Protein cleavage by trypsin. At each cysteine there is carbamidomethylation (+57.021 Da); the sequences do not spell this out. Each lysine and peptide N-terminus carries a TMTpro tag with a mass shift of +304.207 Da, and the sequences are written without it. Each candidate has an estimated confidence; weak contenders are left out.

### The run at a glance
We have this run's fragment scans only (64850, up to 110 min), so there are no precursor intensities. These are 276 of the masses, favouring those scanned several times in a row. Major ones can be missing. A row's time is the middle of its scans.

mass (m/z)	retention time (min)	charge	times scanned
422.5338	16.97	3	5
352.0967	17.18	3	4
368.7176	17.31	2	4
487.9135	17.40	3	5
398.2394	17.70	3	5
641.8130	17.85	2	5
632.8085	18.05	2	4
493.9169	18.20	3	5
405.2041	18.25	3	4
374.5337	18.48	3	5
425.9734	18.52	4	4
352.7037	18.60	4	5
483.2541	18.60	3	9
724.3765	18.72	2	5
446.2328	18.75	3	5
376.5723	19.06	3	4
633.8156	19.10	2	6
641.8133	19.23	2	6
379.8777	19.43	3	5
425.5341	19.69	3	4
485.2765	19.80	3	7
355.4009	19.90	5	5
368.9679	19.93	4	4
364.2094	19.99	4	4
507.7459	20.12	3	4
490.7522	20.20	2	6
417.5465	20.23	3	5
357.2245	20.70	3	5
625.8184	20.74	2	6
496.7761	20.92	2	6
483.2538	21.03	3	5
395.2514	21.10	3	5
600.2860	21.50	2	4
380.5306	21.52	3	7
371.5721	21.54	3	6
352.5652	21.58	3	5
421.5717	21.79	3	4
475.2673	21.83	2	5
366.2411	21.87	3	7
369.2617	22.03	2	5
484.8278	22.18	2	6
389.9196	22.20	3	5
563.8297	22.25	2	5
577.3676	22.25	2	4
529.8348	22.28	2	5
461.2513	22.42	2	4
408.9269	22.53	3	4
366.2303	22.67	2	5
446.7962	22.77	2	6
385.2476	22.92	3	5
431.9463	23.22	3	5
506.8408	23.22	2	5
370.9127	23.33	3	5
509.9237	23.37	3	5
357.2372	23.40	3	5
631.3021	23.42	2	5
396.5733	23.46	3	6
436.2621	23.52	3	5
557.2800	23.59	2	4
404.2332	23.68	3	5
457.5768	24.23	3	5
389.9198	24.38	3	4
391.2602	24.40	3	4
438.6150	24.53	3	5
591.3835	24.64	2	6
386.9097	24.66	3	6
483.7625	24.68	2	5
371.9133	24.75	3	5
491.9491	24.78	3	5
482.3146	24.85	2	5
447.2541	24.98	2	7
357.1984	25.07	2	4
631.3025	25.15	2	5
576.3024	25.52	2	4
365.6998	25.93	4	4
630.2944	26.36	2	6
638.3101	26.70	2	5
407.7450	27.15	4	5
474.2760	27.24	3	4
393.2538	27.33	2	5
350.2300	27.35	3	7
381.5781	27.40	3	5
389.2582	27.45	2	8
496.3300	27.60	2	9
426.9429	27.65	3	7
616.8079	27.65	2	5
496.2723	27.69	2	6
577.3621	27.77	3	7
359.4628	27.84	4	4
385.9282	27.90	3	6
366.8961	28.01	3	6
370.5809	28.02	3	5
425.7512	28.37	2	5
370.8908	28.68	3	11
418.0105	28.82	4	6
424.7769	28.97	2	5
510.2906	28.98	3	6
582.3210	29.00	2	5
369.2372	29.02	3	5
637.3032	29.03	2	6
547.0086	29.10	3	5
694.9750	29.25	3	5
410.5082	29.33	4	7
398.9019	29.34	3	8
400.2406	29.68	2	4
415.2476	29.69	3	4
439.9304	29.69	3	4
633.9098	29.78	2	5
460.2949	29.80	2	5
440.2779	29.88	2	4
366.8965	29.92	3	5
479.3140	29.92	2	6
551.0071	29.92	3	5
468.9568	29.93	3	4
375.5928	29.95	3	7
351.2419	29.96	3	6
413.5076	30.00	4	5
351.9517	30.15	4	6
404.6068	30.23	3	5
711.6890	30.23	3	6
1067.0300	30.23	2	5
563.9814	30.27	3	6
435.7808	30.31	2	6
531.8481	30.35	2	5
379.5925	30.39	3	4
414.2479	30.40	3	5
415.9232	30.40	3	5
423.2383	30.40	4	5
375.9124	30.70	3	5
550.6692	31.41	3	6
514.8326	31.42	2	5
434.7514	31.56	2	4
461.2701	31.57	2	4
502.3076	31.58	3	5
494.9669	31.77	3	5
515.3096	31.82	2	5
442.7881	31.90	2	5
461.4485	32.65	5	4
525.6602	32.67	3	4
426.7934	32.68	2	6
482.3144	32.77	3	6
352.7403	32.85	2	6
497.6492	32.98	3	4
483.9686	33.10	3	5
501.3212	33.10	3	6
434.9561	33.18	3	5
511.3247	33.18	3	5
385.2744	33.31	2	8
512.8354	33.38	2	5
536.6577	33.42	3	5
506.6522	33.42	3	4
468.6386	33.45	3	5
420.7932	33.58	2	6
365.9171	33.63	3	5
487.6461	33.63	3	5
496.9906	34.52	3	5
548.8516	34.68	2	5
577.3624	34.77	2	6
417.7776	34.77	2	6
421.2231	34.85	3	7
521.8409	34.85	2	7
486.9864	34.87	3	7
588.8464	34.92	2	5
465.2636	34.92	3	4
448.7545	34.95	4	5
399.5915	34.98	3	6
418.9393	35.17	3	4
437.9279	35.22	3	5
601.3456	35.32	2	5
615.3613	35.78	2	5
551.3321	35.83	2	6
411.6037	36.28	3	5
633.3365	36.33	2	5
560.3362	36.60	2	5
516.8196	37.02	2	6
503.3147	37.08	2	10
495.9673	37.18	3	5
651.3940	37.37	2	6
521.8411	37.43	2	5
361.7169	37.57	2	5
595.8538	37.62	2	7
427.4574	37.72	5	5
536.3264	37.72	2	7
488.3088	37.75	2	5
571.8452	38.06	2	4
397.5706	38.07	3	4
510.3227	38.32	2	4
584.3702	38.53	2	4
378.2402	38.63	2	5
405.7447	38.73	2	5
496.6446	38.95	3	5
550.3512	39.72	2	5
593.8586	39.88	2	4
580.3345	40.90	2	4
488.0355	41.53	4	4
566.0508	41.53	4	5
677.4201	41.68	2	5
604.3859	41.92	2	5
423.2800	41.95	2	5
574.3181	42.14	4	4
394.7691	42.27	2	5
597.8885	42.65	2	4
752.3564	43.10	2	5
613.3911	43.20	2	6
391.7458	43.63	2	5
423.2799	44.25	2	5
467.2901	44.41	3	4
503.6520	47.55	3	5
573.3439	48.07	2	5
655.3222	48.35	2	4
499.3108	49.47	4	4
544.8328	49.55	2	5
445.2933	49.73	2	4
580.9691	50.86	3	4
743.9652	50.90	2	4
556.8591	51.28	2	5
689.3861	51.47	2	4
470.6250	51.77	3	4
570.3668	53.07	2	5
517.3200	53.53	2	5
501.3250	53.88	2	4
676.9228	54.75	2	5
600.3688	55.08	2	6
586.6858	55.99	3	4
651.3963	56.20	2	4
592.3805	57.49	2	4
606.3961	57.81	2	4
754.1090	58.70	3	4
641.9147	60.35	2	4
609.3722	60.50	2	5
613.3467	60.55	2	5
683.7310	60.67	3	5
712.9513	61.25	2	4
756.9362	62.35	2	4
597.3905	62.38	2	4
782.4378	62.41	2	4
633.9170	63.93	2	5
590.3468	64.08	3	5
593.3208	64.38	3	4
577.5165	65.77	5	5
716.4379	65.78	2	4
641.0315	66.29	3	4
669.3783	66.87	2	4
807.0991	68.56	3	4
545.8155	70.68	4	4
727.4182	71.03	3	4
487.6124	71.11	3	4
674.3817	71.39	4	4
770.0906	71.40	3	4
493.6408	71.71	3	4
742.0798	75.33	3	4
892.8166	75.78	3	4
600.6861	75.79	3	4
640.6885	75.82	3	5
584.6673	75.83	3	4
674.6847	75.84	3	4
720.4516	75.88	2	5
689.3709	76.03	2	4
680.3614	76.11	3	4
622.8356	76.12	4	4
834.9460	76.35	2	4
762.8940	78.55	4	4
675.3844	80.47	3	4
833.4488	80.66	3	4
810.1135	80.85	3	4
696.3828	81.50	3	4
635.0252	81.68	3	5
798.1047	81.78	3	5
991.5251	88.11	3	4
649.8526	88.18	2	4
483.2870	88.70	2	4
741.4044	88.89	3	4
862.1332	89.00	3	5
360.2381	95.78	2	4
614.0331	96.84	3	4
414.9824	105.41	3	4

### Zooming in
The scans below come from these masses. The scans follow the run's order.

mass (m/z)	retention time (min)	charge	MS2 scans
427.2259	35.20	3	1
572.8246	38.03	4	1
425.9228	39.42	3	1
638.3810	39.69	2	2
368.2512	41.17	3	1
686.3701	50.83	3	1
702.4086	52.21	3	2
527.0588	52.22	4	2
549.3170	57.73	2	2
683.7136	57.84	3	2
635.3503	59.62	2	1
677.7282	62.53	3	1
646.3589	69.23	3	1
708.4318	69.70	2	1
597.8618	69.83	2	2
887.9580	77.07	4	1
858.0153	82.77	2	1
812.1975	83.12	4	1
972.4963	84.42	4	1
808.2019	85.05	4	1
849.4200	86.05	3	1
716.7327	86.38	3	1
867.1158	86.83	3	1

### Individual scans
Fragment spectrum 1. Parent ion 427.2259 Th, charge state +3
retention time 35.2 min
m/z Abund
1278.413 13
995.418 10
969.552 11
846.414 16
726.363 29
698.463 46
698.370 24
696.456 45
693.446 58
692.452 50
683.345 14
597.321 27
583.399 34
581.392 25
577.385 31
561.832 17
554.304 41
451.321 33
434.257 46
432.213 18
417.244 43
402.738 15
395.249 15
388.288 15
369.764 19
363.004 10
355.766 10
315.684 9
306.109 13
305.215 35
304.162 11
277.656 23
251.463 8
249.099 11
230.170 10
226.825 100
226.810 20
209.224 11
Peak annotations:
304.162,y2 +Q(deam)R
417.244,y3 +L
554.304,y4 +H
277.656,y4 2+
683.345,y5 +E
846.414,y6 +Y
434.257,b1 +E
597.321,b2 +Y
726.363,b3 +E
432.213,b4 2+ +H
698.370,a3
305.215,intact tag
Best hit: EYEHLQ(deam)R [0.98]

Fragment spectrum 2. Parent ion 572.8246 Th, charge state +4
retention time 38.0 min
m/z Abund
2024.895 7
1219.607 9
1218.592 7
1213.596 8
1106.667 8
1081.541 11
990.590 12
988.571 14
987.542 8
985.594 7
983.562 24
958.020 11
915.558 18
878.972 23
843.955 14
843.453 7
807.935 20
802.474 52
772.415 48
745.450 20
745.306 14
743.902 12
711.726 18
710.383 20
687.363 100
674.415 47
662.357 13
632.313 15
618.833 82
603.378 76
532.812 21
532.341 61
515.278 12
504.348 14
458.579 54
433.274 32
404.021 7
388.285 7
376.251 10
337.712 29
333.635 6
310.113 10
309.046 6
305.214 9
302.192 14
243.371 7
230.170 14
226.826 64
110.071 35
Peak annotations:
632.313,y5
532.812,y6 2+ +K
618.833,y8 2+ +GD
687.363,y9 2+ +H
458.579,y9 3+
743.902,y10 2+ +I
772.415,y11 2+ +G
515.278,y11 3+
807.935,y12 2+ +A
843.453,y13 2+ +A
878.972,y14 2+ +A
376.251,b1 +A
433.274,b2 +G
532.341,b3 +V
603.378,b4 +A
674.415,b5 +A
745.450,b6 +A
802.474,b7 +G
915.558,b8 +I
504.348,a3
310.113,internal-HGD
110.071,immonium H
305.214,intact tag
843.955,y13 2+ iso1
Best hit: AGVAAAGIHGDKSQNQR [0.99]

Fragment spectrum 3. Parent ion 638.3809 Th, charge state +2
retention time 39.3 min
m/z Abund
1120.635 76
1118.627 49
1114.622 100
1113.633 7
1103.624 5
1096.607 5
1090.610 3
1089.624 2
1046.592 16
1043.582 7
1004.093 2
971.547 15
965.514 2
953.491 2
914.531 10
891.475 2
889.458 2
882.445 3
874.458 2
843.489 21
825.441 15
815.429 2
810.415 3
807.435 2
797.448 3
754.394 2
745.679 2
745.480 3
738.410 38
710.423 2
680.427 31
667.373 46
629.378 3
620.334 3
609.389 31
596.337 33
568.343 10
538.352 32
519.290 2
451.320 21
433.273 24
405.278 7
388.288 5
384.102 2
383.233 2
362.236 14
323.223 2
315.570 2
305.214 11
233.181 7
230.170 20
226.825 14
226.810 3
Peak annotations:
451.320,y1 +K
538.352,y2 +S
609.389,y3 +A
680.427,y4 +A
843.489,y5 +Y
914.531,y6 +A
362.236,b1 +G
433.273,b2 +A
596.337,b3 +Y
667.373,b4 +A
738.410,b5 +A
825.441,b6 +S
807.435,b6-H2O
405.278,a2
568.343,a3
797.448,a6
629.378,p-H2O 2+
305.214,intact tag
Best hit: GAYAASK [0.99]

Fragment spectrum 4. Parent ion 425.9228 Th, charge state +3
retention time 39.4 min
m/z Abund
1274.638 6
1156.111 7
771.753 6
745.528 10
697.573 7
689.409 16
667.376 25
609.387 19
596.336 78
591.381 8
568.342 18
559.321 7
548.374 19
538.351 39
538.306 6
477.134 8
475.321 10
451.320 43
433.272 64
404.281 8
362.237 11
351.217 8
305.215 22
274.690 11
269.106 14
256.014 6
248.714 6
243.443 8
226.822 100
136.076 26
The same neutral mass as scan 3, at another charge and at about the same time. Shared peaks include scan 3's b1, b2, b3, b4, y1, y2 and y3.
Peak annotations:
451.320,y1 +K
538.351,y2 +S
609.387,y3 +A
362.237,b1 +G
433.272,b2 +A
596.336,b3 +Y
667.376,b4 +A
591.381,y3-H2O
568.342,a3
136.076,immonium Y
305.215,intact tag
Best hit: GAYAASK [0.99]

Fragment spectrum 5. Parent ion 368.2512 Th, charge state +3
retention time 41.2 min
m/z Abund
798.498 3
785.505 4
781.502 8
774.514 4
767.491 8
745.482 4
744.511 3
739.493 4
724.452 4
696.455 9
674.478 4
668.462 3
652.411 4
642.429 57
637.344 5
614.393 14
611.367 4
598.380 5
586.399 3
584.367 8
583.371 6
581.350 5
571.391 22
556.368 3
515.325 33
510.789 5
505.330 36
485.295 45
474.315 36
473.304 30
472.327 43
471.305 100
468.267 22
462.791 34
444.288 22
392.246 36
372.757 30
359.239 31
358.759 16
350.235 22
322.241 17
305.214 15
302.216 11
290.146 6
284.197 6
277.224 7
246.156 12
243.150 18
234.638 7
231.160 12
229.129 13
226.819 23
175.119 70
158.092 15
Peak annotations:
175.119,y1 +R
246.156,y2 +A
359.239,y3 +I
472.327,y4 +L
571.391,y5 +V
642.429,y6 +A
231.160,b1 2+ +R
744.511,b4 +AVL
372.757,b4 2+
158.092,y1-NH3
229.129,y2-NH3
515.325,b2-NH3
614.393,b3-NH3
284.197,internal-AVL
305.214,intact tag
Best hit: RAVLIAR [0.95]

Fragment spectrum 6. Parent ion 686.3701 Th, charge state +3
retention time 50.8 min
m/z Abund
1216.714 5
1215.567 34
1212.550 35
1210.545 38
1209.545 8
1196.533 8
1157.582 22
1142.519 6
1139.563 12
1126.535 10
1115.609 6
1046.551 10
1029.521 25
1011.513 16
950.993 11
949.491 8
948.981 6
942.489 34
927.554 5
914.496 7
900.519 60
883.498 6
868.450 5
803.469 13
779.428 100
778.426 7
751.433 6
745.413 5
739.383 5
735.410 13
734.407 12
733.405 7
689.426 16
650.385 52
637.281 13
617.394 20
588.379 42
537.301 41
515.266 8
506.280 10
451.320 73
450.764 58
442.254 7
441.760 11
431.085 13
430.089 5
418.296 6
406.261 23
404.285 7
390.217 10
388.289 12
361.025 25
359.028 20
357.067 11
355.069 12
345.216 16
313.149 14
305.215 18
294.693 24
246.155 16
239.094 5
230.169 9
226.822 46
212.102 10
Peak annotations:
451.320,y1 +K
588.379,y2 +H
294.693,y2 2+
689.426,y3 +T
345.216,y3 2+
803.469,y4 +N
900.519,y5 +P
450.764,y5 2+
1115.609,y7 +SQ
406.261,b1 +T
537.301,b2 +M
650.385,b3 +I
779.428,b4 +E
942.489,b5 +Y
1029.521,b6 +S
1157.582,b7 +Q
883.498,y5-NH3
441.760,y5-H2O 2+
442.254,y5-NH3 2+
506.280,y6-NH3 2+
1011.513,b6-H2O
1139.563,b7-H2O
751.433,a4
914.496,a5
212.102,internal-PN
313.149,internal-SQP
305.215,intact tag
Best hit: TMIEYSQPNTHK [0.99]

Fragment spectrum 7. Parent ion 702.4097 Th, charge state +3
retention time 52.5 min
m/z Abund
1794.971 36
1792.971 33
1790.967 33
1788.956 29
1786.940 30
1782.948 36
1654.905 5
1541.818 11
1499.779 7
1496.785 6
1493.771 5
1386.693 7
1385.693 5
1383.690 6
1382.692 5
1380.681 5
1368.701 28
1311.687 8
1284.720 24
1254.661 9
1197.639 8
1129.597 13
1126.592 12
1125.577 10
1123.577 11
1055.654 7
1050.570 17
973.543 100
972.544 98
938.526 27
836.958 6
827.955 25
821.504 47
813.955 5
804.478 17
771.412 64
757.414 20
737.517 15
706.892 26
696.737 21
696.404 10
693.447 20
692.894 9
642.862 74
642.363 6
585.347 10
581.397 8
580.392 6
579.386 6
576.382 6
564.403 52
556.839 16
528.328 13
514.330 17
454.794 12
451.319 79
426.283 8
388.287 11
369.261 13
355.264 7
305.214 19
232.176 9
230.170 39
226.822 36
Peak annotations:
451.319,y1 +K
564.403,y2 +L
693.447,y3 +E
821.504,y4 +Q
1050.570,y7 +GGD
1197.639,y8 +F
1254.661,y9 +G
1311.687,y10 +G
1368.701,y11 +G
737.517,b1 +K
369.261,b1 2+
426.283,b3 2+ +GG
454.794,b4 2+ +G
1055.654,b5 +F
528.328,b5 2+
556.839,b6 2+ +G
585.347,b7 2+ +G
1284.720,b8 +D
642.862,b8 2+
706.892,b9 2+ +Q
1541.818,b10 +E
771.412,b10 2+
1654.905,b11 +L
827.955,b11 2+
804.478,y4-NH3
696.404,p-H2O 3+
696.737,p-NH3 3+
305.214,intact tag
Best hit: KGGGFGGDQELK [0.99]

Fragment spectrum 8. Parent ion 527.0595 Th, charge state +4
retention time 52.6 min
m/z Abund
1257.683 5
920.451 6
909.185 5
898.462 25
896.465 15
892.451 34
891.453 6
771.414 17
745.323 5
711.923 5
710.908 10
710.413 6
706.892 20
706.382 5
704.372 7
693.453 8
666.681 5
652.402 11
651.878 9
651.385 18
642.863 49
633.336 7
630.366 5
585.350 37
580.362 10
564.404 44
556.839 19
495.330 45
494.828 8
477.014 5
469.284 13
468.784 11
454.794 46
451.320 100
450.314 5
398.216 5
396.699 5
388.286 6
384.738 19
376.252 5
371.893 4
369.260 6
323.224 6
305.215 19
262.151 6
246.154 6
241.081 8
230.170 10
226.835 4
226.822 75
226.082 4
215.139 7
The same neutral mass as scan 7, at another charge and at about the same time. Recurring here: scan 7's b6 2+, b7 2+, b8 2+, b9 2+, b10 2+, y1, y2 and y3.
Peak annotations:
451.320,y1 +K
564.404,y2 +L
693.453,y3 +E
369.260,b1 2+ +K
454.794,b4 2+ +GGG
556.839,b6 2+ +FG
585.350,b7 2+ +G
642.863,b8 2+ +D
706.892,b9 2+ +Q
771.414,b10 2+ +E
305.215,intact tag
Best hit: KGGGFGGDQELK [0.99]

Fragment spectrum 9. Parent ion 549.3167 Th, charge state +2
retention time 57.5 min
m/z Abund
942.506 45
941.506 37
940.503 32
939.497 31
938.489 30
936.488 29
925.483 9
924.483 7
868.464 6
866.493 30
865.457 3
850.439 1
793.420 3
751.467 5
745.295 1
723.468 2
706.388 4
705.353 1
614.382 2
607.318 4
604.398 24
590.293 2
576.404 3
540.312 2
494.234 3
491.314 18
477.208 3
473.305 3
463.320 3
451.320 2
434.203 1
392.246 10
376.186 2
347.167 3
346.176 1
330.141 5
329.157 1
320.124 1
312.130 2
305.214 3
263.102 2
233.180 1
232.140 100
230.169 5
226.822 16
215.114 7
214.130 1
Peak annotations:
232.140,y2 +GR
347.167,y3 +D
494.234,y4 +F
607.318,y5 +L
706.388,y6 +V
392.246,b1 +S
491.314,b2 +V
604.398,b3 +L
751.467,b4 +F
866.493,b5 +D
214.130,y2-H2O
215.114,y2-NH3
329.157,y3-H2O
330.141,y3-NH3
477.208,y4-NH3
590.293,y5-NH3
473.305,b2-H2O
463.320,a2
576.404,a3
723.468,a4
540.312,p-H2O 2+
263.102,internal-FD
320.124,internal-FDG
376.186,internal-LFD
305.214,intact tag
Best hit: SVLFDGR [0.99]

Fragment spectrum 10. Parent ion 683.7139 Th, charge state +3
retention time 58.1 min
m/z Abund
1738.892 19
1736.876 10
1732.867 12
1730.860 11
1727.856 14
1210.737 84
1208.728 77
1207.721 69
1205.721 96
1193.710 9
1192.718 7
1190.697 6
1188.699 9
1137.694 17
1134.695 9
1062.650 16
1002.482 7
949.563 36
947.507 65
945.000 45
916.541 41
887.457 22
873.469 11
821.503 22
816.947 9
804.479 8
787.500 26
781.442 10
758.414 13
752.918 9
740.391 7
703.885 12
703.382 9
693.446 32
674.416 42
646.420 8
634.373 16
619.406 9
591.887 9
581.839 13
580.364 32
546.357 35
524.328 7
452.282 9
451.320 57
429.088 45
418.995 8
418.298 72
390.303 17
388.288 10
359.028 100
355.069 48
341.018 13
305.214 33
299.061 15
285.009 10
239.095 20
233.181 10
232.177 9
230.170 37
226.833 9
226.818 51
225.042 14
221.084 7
Peak annotations:
758.414,y6
887.457,y7 +E
1002.482,y8 +D
452.282,b1 +F
524.328,b3 2+ +YK
581.839,b4 2+ +D
703.382,b6 2+ +EN
752.918,b7 2+ +V
816.947,b8 2+ +Q
305.214,intact tag
703.885,b6 2+ iso1
Best hit: FYKDENVQLER [0.90]

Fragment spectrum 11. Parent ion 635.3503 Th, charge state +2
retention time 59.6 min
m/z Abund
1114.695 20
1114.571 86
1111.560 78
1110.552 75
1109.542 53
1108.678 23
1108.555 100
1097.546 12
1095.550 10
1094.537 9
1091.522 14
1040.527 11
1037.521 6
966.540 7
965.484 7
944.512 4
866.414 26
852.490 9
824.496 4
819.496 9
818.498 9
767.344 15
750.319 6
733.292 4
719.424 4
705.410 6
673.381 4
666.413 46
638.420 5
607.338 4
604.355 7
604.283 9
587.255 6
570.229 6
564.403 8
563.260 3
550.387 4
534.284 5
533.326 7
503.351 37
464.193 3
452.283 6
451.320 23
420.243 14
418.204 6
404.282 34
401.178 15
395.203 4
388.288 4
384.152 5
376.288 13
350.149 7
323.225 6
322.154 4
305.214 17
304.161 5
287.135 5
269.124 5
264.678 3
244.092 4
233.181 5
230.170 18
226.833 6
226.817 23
Peak annotations:
304.161,y2 +ER
418.204,y3 +N
604.283,y4 +W
767.344,y5 +Y
866.414,y6 +V
404.282,b1 +V
503.351,b2 +V
666.413,b3 +Y
852.490,b4 +W
966.540,b5 +N
287.135,y2-NH3
401.178,y3-NH3
587.255,y4-NH3
750.319,y5-NH3
376.288,a1
638.420,a3
824.496,a4
464.193,internal-YWN
563.260,internal-VYWN
305.214,intact tag
Best hit: VVYWNER [0.99]

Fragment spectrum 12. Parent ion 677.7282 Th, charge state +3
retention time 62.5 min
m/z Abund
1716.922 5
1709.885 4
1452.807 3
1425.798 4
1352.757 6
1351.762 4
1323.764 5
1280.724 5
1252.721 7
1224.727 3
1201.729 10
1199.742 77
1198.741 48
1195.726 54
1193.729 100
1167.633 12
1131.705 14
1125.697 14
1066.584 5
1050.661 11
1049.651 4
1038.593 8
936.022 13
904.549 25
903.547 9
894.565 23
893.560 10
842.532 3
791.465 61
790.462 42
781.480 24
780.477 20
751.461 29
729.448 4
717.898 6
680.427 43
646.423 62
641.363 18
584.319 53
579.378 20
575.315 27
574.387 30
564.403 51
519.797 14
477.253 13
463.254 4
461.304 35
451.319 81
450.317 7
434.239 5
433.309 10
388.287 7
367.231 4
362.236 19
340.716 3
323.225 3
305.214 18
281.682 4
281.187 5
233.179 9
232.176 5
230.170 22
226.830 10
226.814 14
Peak annotations:
451.319,y1 +K
579.378,y2 +Q
680.427,y3 +T
340.716,y3 2+
751.461,y4 +A
477.253,b5 2+
1066.584,b6 +I
1167.633,b7 +T
584.319,b7 2+
1280.724,b8 +I
1351.762,b9 +A
1452.807,b10 +T
433.309,y1-H2O
281.682,y2-NH3 2+
367.231,y4-H2O 2+
575.315,b7-H2O 2+
717.898,b10-H2O 2+
1038.593,a6
1252.721,a8
1323.764,a9
305.214,intact tag
1352.757,b9 iso1
Best hit: REFESITIATQK [0.99]
Looks chimeric with: GVITDIK, charge 2, m/z 677.43; its peaks: b2 461.304, y2 564.403, b3 574.387, y4 780.477, b5 790.462, y5 893.560, b6 903.547

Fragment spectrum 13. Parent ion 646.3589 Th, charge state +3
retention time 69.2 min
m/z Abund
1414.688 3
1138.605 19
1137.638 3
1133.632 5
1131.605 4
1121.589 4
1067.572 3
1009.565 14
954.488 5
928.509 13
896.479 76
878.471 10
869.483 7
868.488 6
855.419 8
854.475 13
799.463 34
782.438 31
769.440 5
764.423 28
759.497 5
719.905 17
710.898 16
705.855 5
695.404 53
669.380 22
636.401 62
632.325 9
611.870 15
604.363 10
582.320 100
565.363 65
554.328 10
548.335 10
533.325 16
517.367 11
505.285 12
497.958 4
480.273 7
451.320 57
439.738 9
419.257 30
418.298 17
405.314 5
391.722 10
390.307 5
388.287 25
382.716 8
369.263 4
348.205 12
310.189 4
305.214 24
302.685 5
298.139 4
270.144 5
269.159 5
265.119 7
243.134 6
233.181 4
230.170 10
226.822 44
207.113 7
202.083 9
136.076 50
Peak annotations:
451.320,y1 +K
565.363,y2 +N
636.401,y3 +A
799.463,y4 +Y
928.509,y5 +E
419.257,b1 +N
582.320,b2 +Y
695.404,b3 +L
782.438,b4 +S
896.479,b5 +N
1009.565,b6 +L
1138.605,b7 +E
548.335,y2-NH3
310.189,y3-NH3 2+
391.722,y4-NH3 2+
764.423,b4-H2O
878.471,b5-H2O
1121.589,b7-NH3
554.328,a2
868.488,a5
202.083,internal-SN
243.134,internal-LE
136.076,immonium Y
305.214,intact tag
Best hit: NYLSNLEYANK [0.99]

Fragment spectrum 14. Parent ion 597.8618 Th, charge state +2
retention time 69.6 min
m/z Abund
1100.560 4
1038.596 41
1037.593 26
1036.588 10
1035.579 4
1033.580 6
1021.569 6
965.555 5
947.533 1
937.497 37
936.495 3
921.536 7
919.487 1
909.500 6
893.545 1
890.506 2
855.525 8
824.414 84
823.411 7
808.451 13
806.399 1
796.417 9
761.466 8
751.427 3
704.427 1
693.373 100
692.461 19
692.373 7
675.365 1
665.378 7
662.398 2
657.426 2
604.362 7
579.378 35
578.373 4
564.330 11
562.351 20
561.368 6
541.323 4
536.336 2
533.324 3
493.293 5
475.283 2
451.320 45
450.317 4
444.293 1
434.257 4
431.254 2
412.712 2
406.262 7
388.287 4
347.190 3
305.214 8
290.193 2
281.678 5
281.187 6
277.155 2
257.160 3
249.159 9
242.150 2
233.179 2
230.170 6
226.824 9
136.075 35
Peak annotations:
444.293,y4
662.398,y6 +AF
761.466,y7 +V
434.257,b1 +E
533.324,b2 +V
604.362,b3 +A
751.427,b4 +F
808.451,b5 +G
921.536,b6 +L
257.160,y2-NH3
406.262,a1
893.545,a6
305.214,intact tag
Best hit: EVAFGLVR [0.90]
Looks chimeric with: TSAEMLYLQK, charge 3, m/z 598.01; its peaks: y1 451.320, b2 493.293, b3 564.330, y2 579.378, y3 692.461, b4 693.373, b5 824.414, y4 855.525, b6 937.497, b7 1100.560

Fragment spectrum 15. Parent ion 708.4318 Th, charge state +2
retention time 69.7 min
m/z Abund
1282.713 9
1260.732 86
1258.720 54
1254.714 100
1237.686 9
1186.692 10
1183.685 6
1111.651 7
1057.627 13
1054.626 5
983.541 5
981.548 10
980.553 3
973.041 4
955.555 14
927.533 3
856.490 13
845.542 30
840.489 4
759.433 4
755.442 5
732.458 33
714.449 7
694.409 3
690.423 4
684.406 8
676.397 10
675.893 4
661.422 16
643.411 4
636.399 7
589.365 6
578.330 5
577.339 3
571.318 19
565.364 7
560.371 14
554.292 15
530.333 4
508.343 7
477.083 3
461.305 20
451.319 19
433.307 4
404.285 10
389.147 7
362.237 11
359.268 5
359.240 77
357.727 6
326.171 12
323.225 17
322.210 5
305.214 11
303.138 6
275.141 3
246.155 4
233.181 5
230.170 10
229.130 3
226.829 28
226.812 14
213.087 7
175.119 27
Peak annotations:
175.119,y1 +R
246.155,y2 +A
359.240,y3 +I
571.318,y5 +PD
684.406,y6 +I
755.442,y7 +A
856.490,y8 +T
955.555,y9 +V
1054.626,y10 +V
362.237,b1 +G
461.305,b2 +V
560.371,b3 +V
661.422,b4 +T
732.458,b5 +A
845.542,b6 +I
1057.627,b8 +PD
229.130,y2-NH3
554.292,y5-NH3
643.411,b4-H2O
714.449,b5-H2O
433.307,a2
326.171,internal-IPD
305.214,intact tag
Best hit: GVVTAIPDIAR [0.99]

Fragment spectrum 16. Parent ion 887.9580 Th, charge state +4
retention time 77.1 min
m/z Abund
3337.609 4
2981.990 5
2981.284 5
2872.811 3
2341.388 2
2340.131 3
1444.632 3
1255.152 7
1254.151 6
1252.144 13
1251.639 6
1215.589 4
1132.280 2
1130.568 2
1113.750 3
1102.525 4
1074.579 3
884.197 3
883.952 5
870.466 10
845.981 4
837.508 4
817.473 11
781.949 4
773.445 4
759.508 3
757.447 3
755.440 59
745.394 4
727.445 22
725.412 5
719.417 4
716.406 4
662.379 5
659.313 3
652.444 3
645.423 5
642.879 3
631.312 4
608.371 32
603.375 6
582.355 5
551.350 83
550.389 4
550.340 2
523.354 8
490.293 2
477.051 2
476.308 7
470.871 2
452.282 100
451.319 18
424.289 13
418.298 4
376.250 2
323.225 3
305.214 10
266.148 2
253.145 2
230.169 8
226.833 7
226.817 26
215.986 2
Peak annotations:
451.319,y1 +K
582.355,y2 +M
719.417,y3 +H
376.250,b1 +A
490.293,b2 +N
603.375,b3 +L
757.447,b5 +PG
305.214,intact tag
Best hit: ANLPGYLGNCHSSGTVILDQLGEEHMK [0.90]

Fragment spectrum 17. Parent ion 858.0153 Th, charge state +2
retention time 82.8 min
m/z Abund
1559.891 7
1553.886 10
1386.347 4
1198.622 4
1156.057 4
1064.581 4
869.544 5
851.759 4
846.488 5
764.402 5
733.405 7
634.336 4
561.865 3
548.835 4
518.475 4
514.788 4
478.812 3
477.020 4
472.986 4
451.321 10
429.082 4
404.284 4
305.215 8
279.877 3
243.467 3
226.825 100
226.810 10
Peak annotations:
451.321,y1 +K
869.544,y5
634.336,b3 +EAE
733.405,b4 +V
846.488,b5 +I
305.215,intact tag
Best hit: EAEVITGIFK [0.90]

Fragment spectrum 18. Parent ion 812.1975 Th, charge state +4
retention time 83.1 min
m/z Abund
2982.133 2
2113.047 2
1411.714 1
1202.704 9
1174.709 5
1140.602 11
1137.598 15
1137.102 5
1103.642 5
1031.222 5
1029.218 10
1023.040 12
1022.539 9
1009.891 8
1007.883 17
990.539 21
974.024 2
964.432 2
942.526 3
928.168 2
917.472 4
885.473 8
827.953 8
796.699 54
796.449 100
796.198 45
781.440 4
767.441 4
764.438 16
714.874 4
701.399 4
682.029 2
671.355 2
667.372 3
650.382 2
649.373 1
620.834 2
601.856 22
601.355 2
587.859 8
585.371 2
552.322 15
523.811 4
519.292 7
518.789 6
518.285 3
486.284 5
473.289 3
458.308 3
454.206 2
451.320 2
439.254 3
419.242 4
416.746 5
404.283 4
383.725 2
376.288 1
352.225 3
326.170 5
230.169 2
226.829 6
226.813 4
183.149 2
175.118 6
Peak annotations:
175.118,y1 +R
649.373,y5
518.285,y8 2+ +RTE
917.472,y16 2+
1022.539,y18 2+ +PI
682.029,y18 3+
352.225,b3 2+ +RIE
416.746,b4 2+ +E
473.289,b5 2+ +L
523.811,b6 2+ +T
1103.642,b7 +G
552.322,b7 2+
1202.704,b8 +V
601.856,b8 2+
650.382,b9 2+ +P
764.438,b11 2+ +ID
585.371,y5-CH4SO
486.284,y8-CH4SO 2+
885.473,y16-CH4SO 2+
990.539,y18-CH4SO 2+
1174.709,a8
796.198,p-CH4SO 4+
326.170,internal-PID
439.254,internal-PIDI
796.449,p-CH4SO 4+ iso1
796.699,p-CH4SO 4+ iso2
1023.040,y18 2+ iso1
Best hit: RIEELTGVPIDIISTGPDRTETM(ox)ILR [0.90]

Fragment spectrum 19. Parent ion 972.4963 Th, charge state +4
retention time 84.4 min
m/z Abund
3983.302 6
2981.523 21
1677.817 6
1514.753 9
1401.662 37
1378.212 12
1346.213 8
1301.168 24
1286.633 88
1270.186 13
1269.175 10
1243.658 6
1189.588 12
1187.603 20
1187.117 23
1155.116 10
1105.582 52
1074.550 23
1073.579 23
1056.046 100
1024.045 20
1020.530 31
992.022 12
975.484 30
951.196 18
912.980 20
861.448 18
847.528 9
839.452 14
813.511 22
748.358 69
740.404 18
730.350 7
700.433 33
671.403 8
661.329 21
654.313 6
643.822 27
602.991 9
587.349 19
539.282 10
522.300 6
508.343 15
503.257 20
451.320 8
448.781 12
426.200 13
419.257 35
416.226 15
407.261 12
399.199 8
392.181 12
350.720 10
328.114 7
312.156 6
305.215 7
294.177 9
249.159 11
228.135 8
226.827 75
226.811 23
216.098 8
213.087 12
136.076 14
Peak annotations:
416.226,y4
503.257,y5 +S
661.329,y7 +GT
748.358,y8 +S
861.448,y9 +I
975.484,y10 +N
1074.550,y11 +V
1189.588,y12 +D
1286.633,y13 +P
643.822,y13 2+
1401.662,y14 +D
1514.753,y15 +I
1677.817,y16 +Y
419.257,b1 +N
587.349,b3 +PA
700.433,b4 +L
813.511,b5 +I
740.404,b10 2+
839.452,b12 2+ +PT
912.980,b13 2+ +F
992.022,b15 2+ +SA
1020.530,b16 2+ +G
1056.046,b17 2+ +A
1105.582,b18 2+ +V
1187.117,b19 2+ +Y
1243.658,b20 2+ +I
1301.168,b21 2+ +D
399.199,y4-NH3
730.350,y8-H2O
213.087,internal-DP
216.098,internal-SAG
228.135,internal-NI
312.156,internal-PDV
328.114,internal-DPD
392.181,internal-YID
426.200,internal-PDVN
539.282,internal-PDVNI
136.076,immonium Y
305.215,intact tag
Best hit: NPALITM(ox)FDRPTFSAGAVYIDPDVNISGTSPSGR [0.99]

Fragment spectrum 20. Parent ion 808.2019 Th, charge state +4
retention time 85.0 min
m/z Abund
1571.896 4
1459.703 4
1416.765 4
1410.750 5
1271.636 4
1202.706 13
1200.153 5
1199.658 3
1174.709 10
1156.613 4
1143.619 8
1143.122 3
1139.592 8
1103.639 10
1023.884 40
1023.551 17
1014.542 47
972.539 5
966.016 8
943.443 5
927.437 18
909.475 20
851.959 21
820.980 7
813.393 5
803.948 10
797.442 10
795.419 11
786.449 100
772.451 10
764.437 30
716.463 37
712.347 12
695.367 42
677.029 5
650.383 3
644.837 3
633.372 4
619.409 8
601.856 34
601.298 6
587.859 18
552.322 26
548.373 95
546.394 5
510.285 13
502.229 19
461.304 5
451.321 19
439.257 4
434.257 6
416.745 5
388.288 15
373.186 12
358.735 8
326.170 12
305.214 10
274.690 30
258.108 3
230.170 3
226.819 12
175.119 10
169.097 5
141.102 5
Compared with scan 18, this peptide measures about 15.98 Da lighter. Recurring here: that scan's b4 2+, b7, b7 2+, b8, b8 2+, b9 2+, b11 2+ and y1. Shifted by that mass, divided by the ion's charge: scan 18's y8 2+ to 510.285, y16 2+ to 909.475, y18 2+ to 1014.542.
Peak annotations:
175.119,y1 +R
633.372,y5
510.285,y8 2+ +RTE
644.837,y11 2+ +GPD
695.367,y12 2+ +T
795.419,y14 2+ +IS
851.959,y15 2+ +I
909.475,y16 2+ +D
966.016,y17 2+ +I
1014.542,y18 2+ +P
1199.658,y22 2+
416.745,b4 2+
1103.639,b7 +LTG
552.322,b7 2+
1202.706,b8 +V
601.856,b8 2+
650.383,b9 2+ +P
764.437,b11 2+ +ID
820.980,b12 2+ +I
1271.636,y11-NH3
1174.709,a8
803.948,p-NH3 4+
326.170,internal-PID
439.257,internal-PIDI
502.229,internal-DRTE
305.214,intact tag
1200.153,y22 2+ iso1
Best hit: RIEELTGVPIDIISTGPDRTETMILR [0.99]

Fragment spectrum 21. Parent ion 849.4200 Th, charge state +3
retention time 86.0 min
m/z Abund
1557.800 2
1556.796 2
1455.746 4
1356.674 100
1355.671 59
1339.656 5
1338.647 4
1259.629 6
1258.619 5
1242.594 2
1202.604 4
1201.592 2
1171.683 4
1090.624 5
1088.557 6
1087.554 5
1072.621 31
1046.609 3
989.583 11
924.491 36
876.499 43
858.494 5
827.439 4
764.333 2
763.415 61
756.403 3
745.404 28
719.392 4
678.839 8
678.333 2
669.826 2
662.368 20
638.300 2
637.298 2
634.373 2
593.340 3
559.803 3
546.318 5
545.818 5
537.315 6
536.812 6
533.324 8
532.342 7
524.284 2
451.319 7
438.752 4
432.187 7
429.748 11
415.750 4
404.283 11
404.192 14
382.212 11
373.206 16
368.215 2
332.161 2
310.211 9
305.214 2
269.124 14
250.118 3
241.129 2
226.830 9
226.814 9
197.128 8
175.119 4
Peak annotations: no assignments
Best hit: no confident match
Part of the spectrum fits: VEETLLTVPGNYPAYYAAIR, charge 3, m/z 848.79; its peaks: y1 175.119, b2 533.324, y5 593.340, b3 662.368, y6 756.403, b4 763.415, y7 827.439, b5 876.499, y8 924.491, b6 989.583, y9 1087.554, b7 1090.624, y10 1201.592, y11 1258.619, y12 1355.671

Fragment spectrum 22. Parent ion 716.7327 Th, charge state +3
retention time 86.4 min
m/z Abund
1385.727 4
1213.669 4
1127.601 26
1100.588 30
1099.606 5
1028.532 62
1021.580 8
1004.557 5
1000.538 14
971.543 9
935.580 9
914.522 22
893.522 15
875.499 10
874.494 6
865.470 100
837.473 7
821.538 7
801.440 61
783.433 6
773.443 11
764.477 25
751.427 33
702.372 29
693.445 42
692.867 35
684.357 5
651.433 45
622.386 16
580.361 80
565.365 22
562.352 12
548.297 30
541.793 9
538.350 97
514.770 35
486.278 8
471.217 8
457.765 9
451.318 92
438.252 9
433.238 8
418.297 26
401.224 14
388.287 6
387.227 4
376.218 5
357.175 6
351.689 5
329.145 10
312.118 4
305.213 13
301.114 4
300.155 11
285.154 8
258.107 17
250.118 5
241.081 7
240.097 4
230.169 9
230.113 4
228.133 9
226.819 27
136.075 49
Peak annotations:
451.318,y1 +K
580.361,y2 +E
693.445,y3 +L
764.477,y4 +A
893.522,y5 +E
1021.580,y6 +Q
418.297,b1 +L
565.365,b2 +F
622.386,b3 +G
751.427,b4 +E
865.470,b5 +N
1028.532,b6 +Y
1127.601,b7 +V
562.352,y2-H2O
1004.557,y6-NH3
837.473,a5
1000.538,a6
1099.606,a7
228.133,internal-VQ
230.113,internal-QE-CO
240.097,internal-QE-H2O
258.107,internal-QE
301.114,internal-GEN
329.145,internal-QEA
357.175,internal-VQE
136.075,immonium Y
305.213,intact tag
Best hit: LFGENYVQEALEK [0.99]
Looks chimeric with: NEPGVLGEINGLISK, charge 3, m/z 716.75; its peaks: y2 538.350, b2 548.297, y3 651.433, b4 702.372, b5 801.440, y5 821.538, b6 914.522, y6 935.580, b7 971.543, b8 1100.588, b9 1213.669

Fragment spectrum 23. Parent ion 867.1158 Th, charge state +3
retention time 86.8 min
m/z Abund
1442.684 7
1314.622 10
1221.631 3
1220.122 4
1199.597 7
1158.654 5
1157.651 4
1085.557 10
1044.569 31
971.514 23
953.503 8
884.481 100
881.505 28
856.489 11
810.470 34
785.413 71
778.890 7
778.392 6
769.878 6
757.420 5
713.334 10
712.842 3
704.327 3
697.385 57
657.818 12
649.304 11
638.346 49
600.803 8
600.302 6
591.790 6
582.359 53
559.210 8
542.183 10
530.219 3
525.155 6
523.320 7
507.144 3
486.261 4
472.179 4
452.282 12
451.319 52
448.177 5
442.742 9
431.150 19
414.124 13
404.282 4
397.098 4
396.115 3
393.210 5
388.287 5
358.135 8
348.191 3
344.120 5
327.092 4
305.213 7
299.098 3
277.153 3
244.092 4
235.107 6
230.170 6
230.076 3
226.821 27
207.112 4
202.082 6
Peak annotations:
451.319,y1 +K
582.359,y2 +M
697.385,y3 +D
810.470,y4 +L
881.505,y5 +A
1044.569,y6 +Y
1157.651,y7 +I
452.282,b1 +F
523.320,b2 +A
638.346,b3 +D
785.413,b4 +F
884.481,b5 +V
971.514,b6 +S
1085.557,b7 +N
1199.597,b8 +N
1314.622,b9 +D
1442.684,b10 +Q
953.503,b6-H2O
757.420,a4
856.489,a5
202.082,internal-SN
207.112,internal-YA-CO
230.076,internal-ND
235.107,internal-YA
244.092,internal-DQ
277.153,internal-IY
344.120,internal-NND
348.191,internal-IYA
358.135,internal-NDQ
431.150,internal-SNND
472.179,internal-NNDQ
305.213,intact tag
1158.654,y7 iso1
Best hit: FADFVSNNDQIYALDMK [0.99]

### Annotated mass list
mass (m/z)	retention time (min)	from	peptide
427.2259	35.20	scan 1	EYEHLQ(deam)R
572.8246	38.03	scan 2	AGVAAAGIHGDKSQNQR
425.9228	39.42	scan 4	GAYAASK
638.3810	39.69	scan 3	GAYAASK
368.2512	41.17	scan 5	RAVLIAR
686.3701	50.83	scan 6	TMIEYSQPNTHK
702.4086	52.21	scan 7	KGGGFGGDQELK
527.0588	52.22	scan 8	KGGGFGGDQELK
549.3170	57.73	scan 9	SVLFDGR
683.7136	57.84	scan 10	FYKDENVQLER
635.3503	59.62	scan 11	VVYWNER
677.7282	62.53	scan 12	REFESITIATQK
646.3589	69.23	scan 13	NYLSNLEYANK
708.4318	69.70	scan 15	GVVTAIPDIAR
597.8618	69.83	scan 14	EVAFGLVR
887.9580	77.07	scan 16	ANLPGYLGNCHSSGTVILDQLGEEHMK
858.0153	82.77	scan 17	EAEVITGIFK
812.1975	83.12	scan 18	RIEELTGVPIDIISTGPDRTETM(ox)ILR
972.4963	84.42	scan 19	NPALITM(ox)FDRPTFSAGAVYIDPDVNISGTSPSGR
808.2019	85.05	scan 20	RIEELTGVPIDIISTGPDRTETMILR
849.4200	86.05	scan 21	unknown
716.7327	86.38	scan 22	LFGENYVQEALEK
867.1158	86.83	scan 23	FADFVSNNDQIYALDMK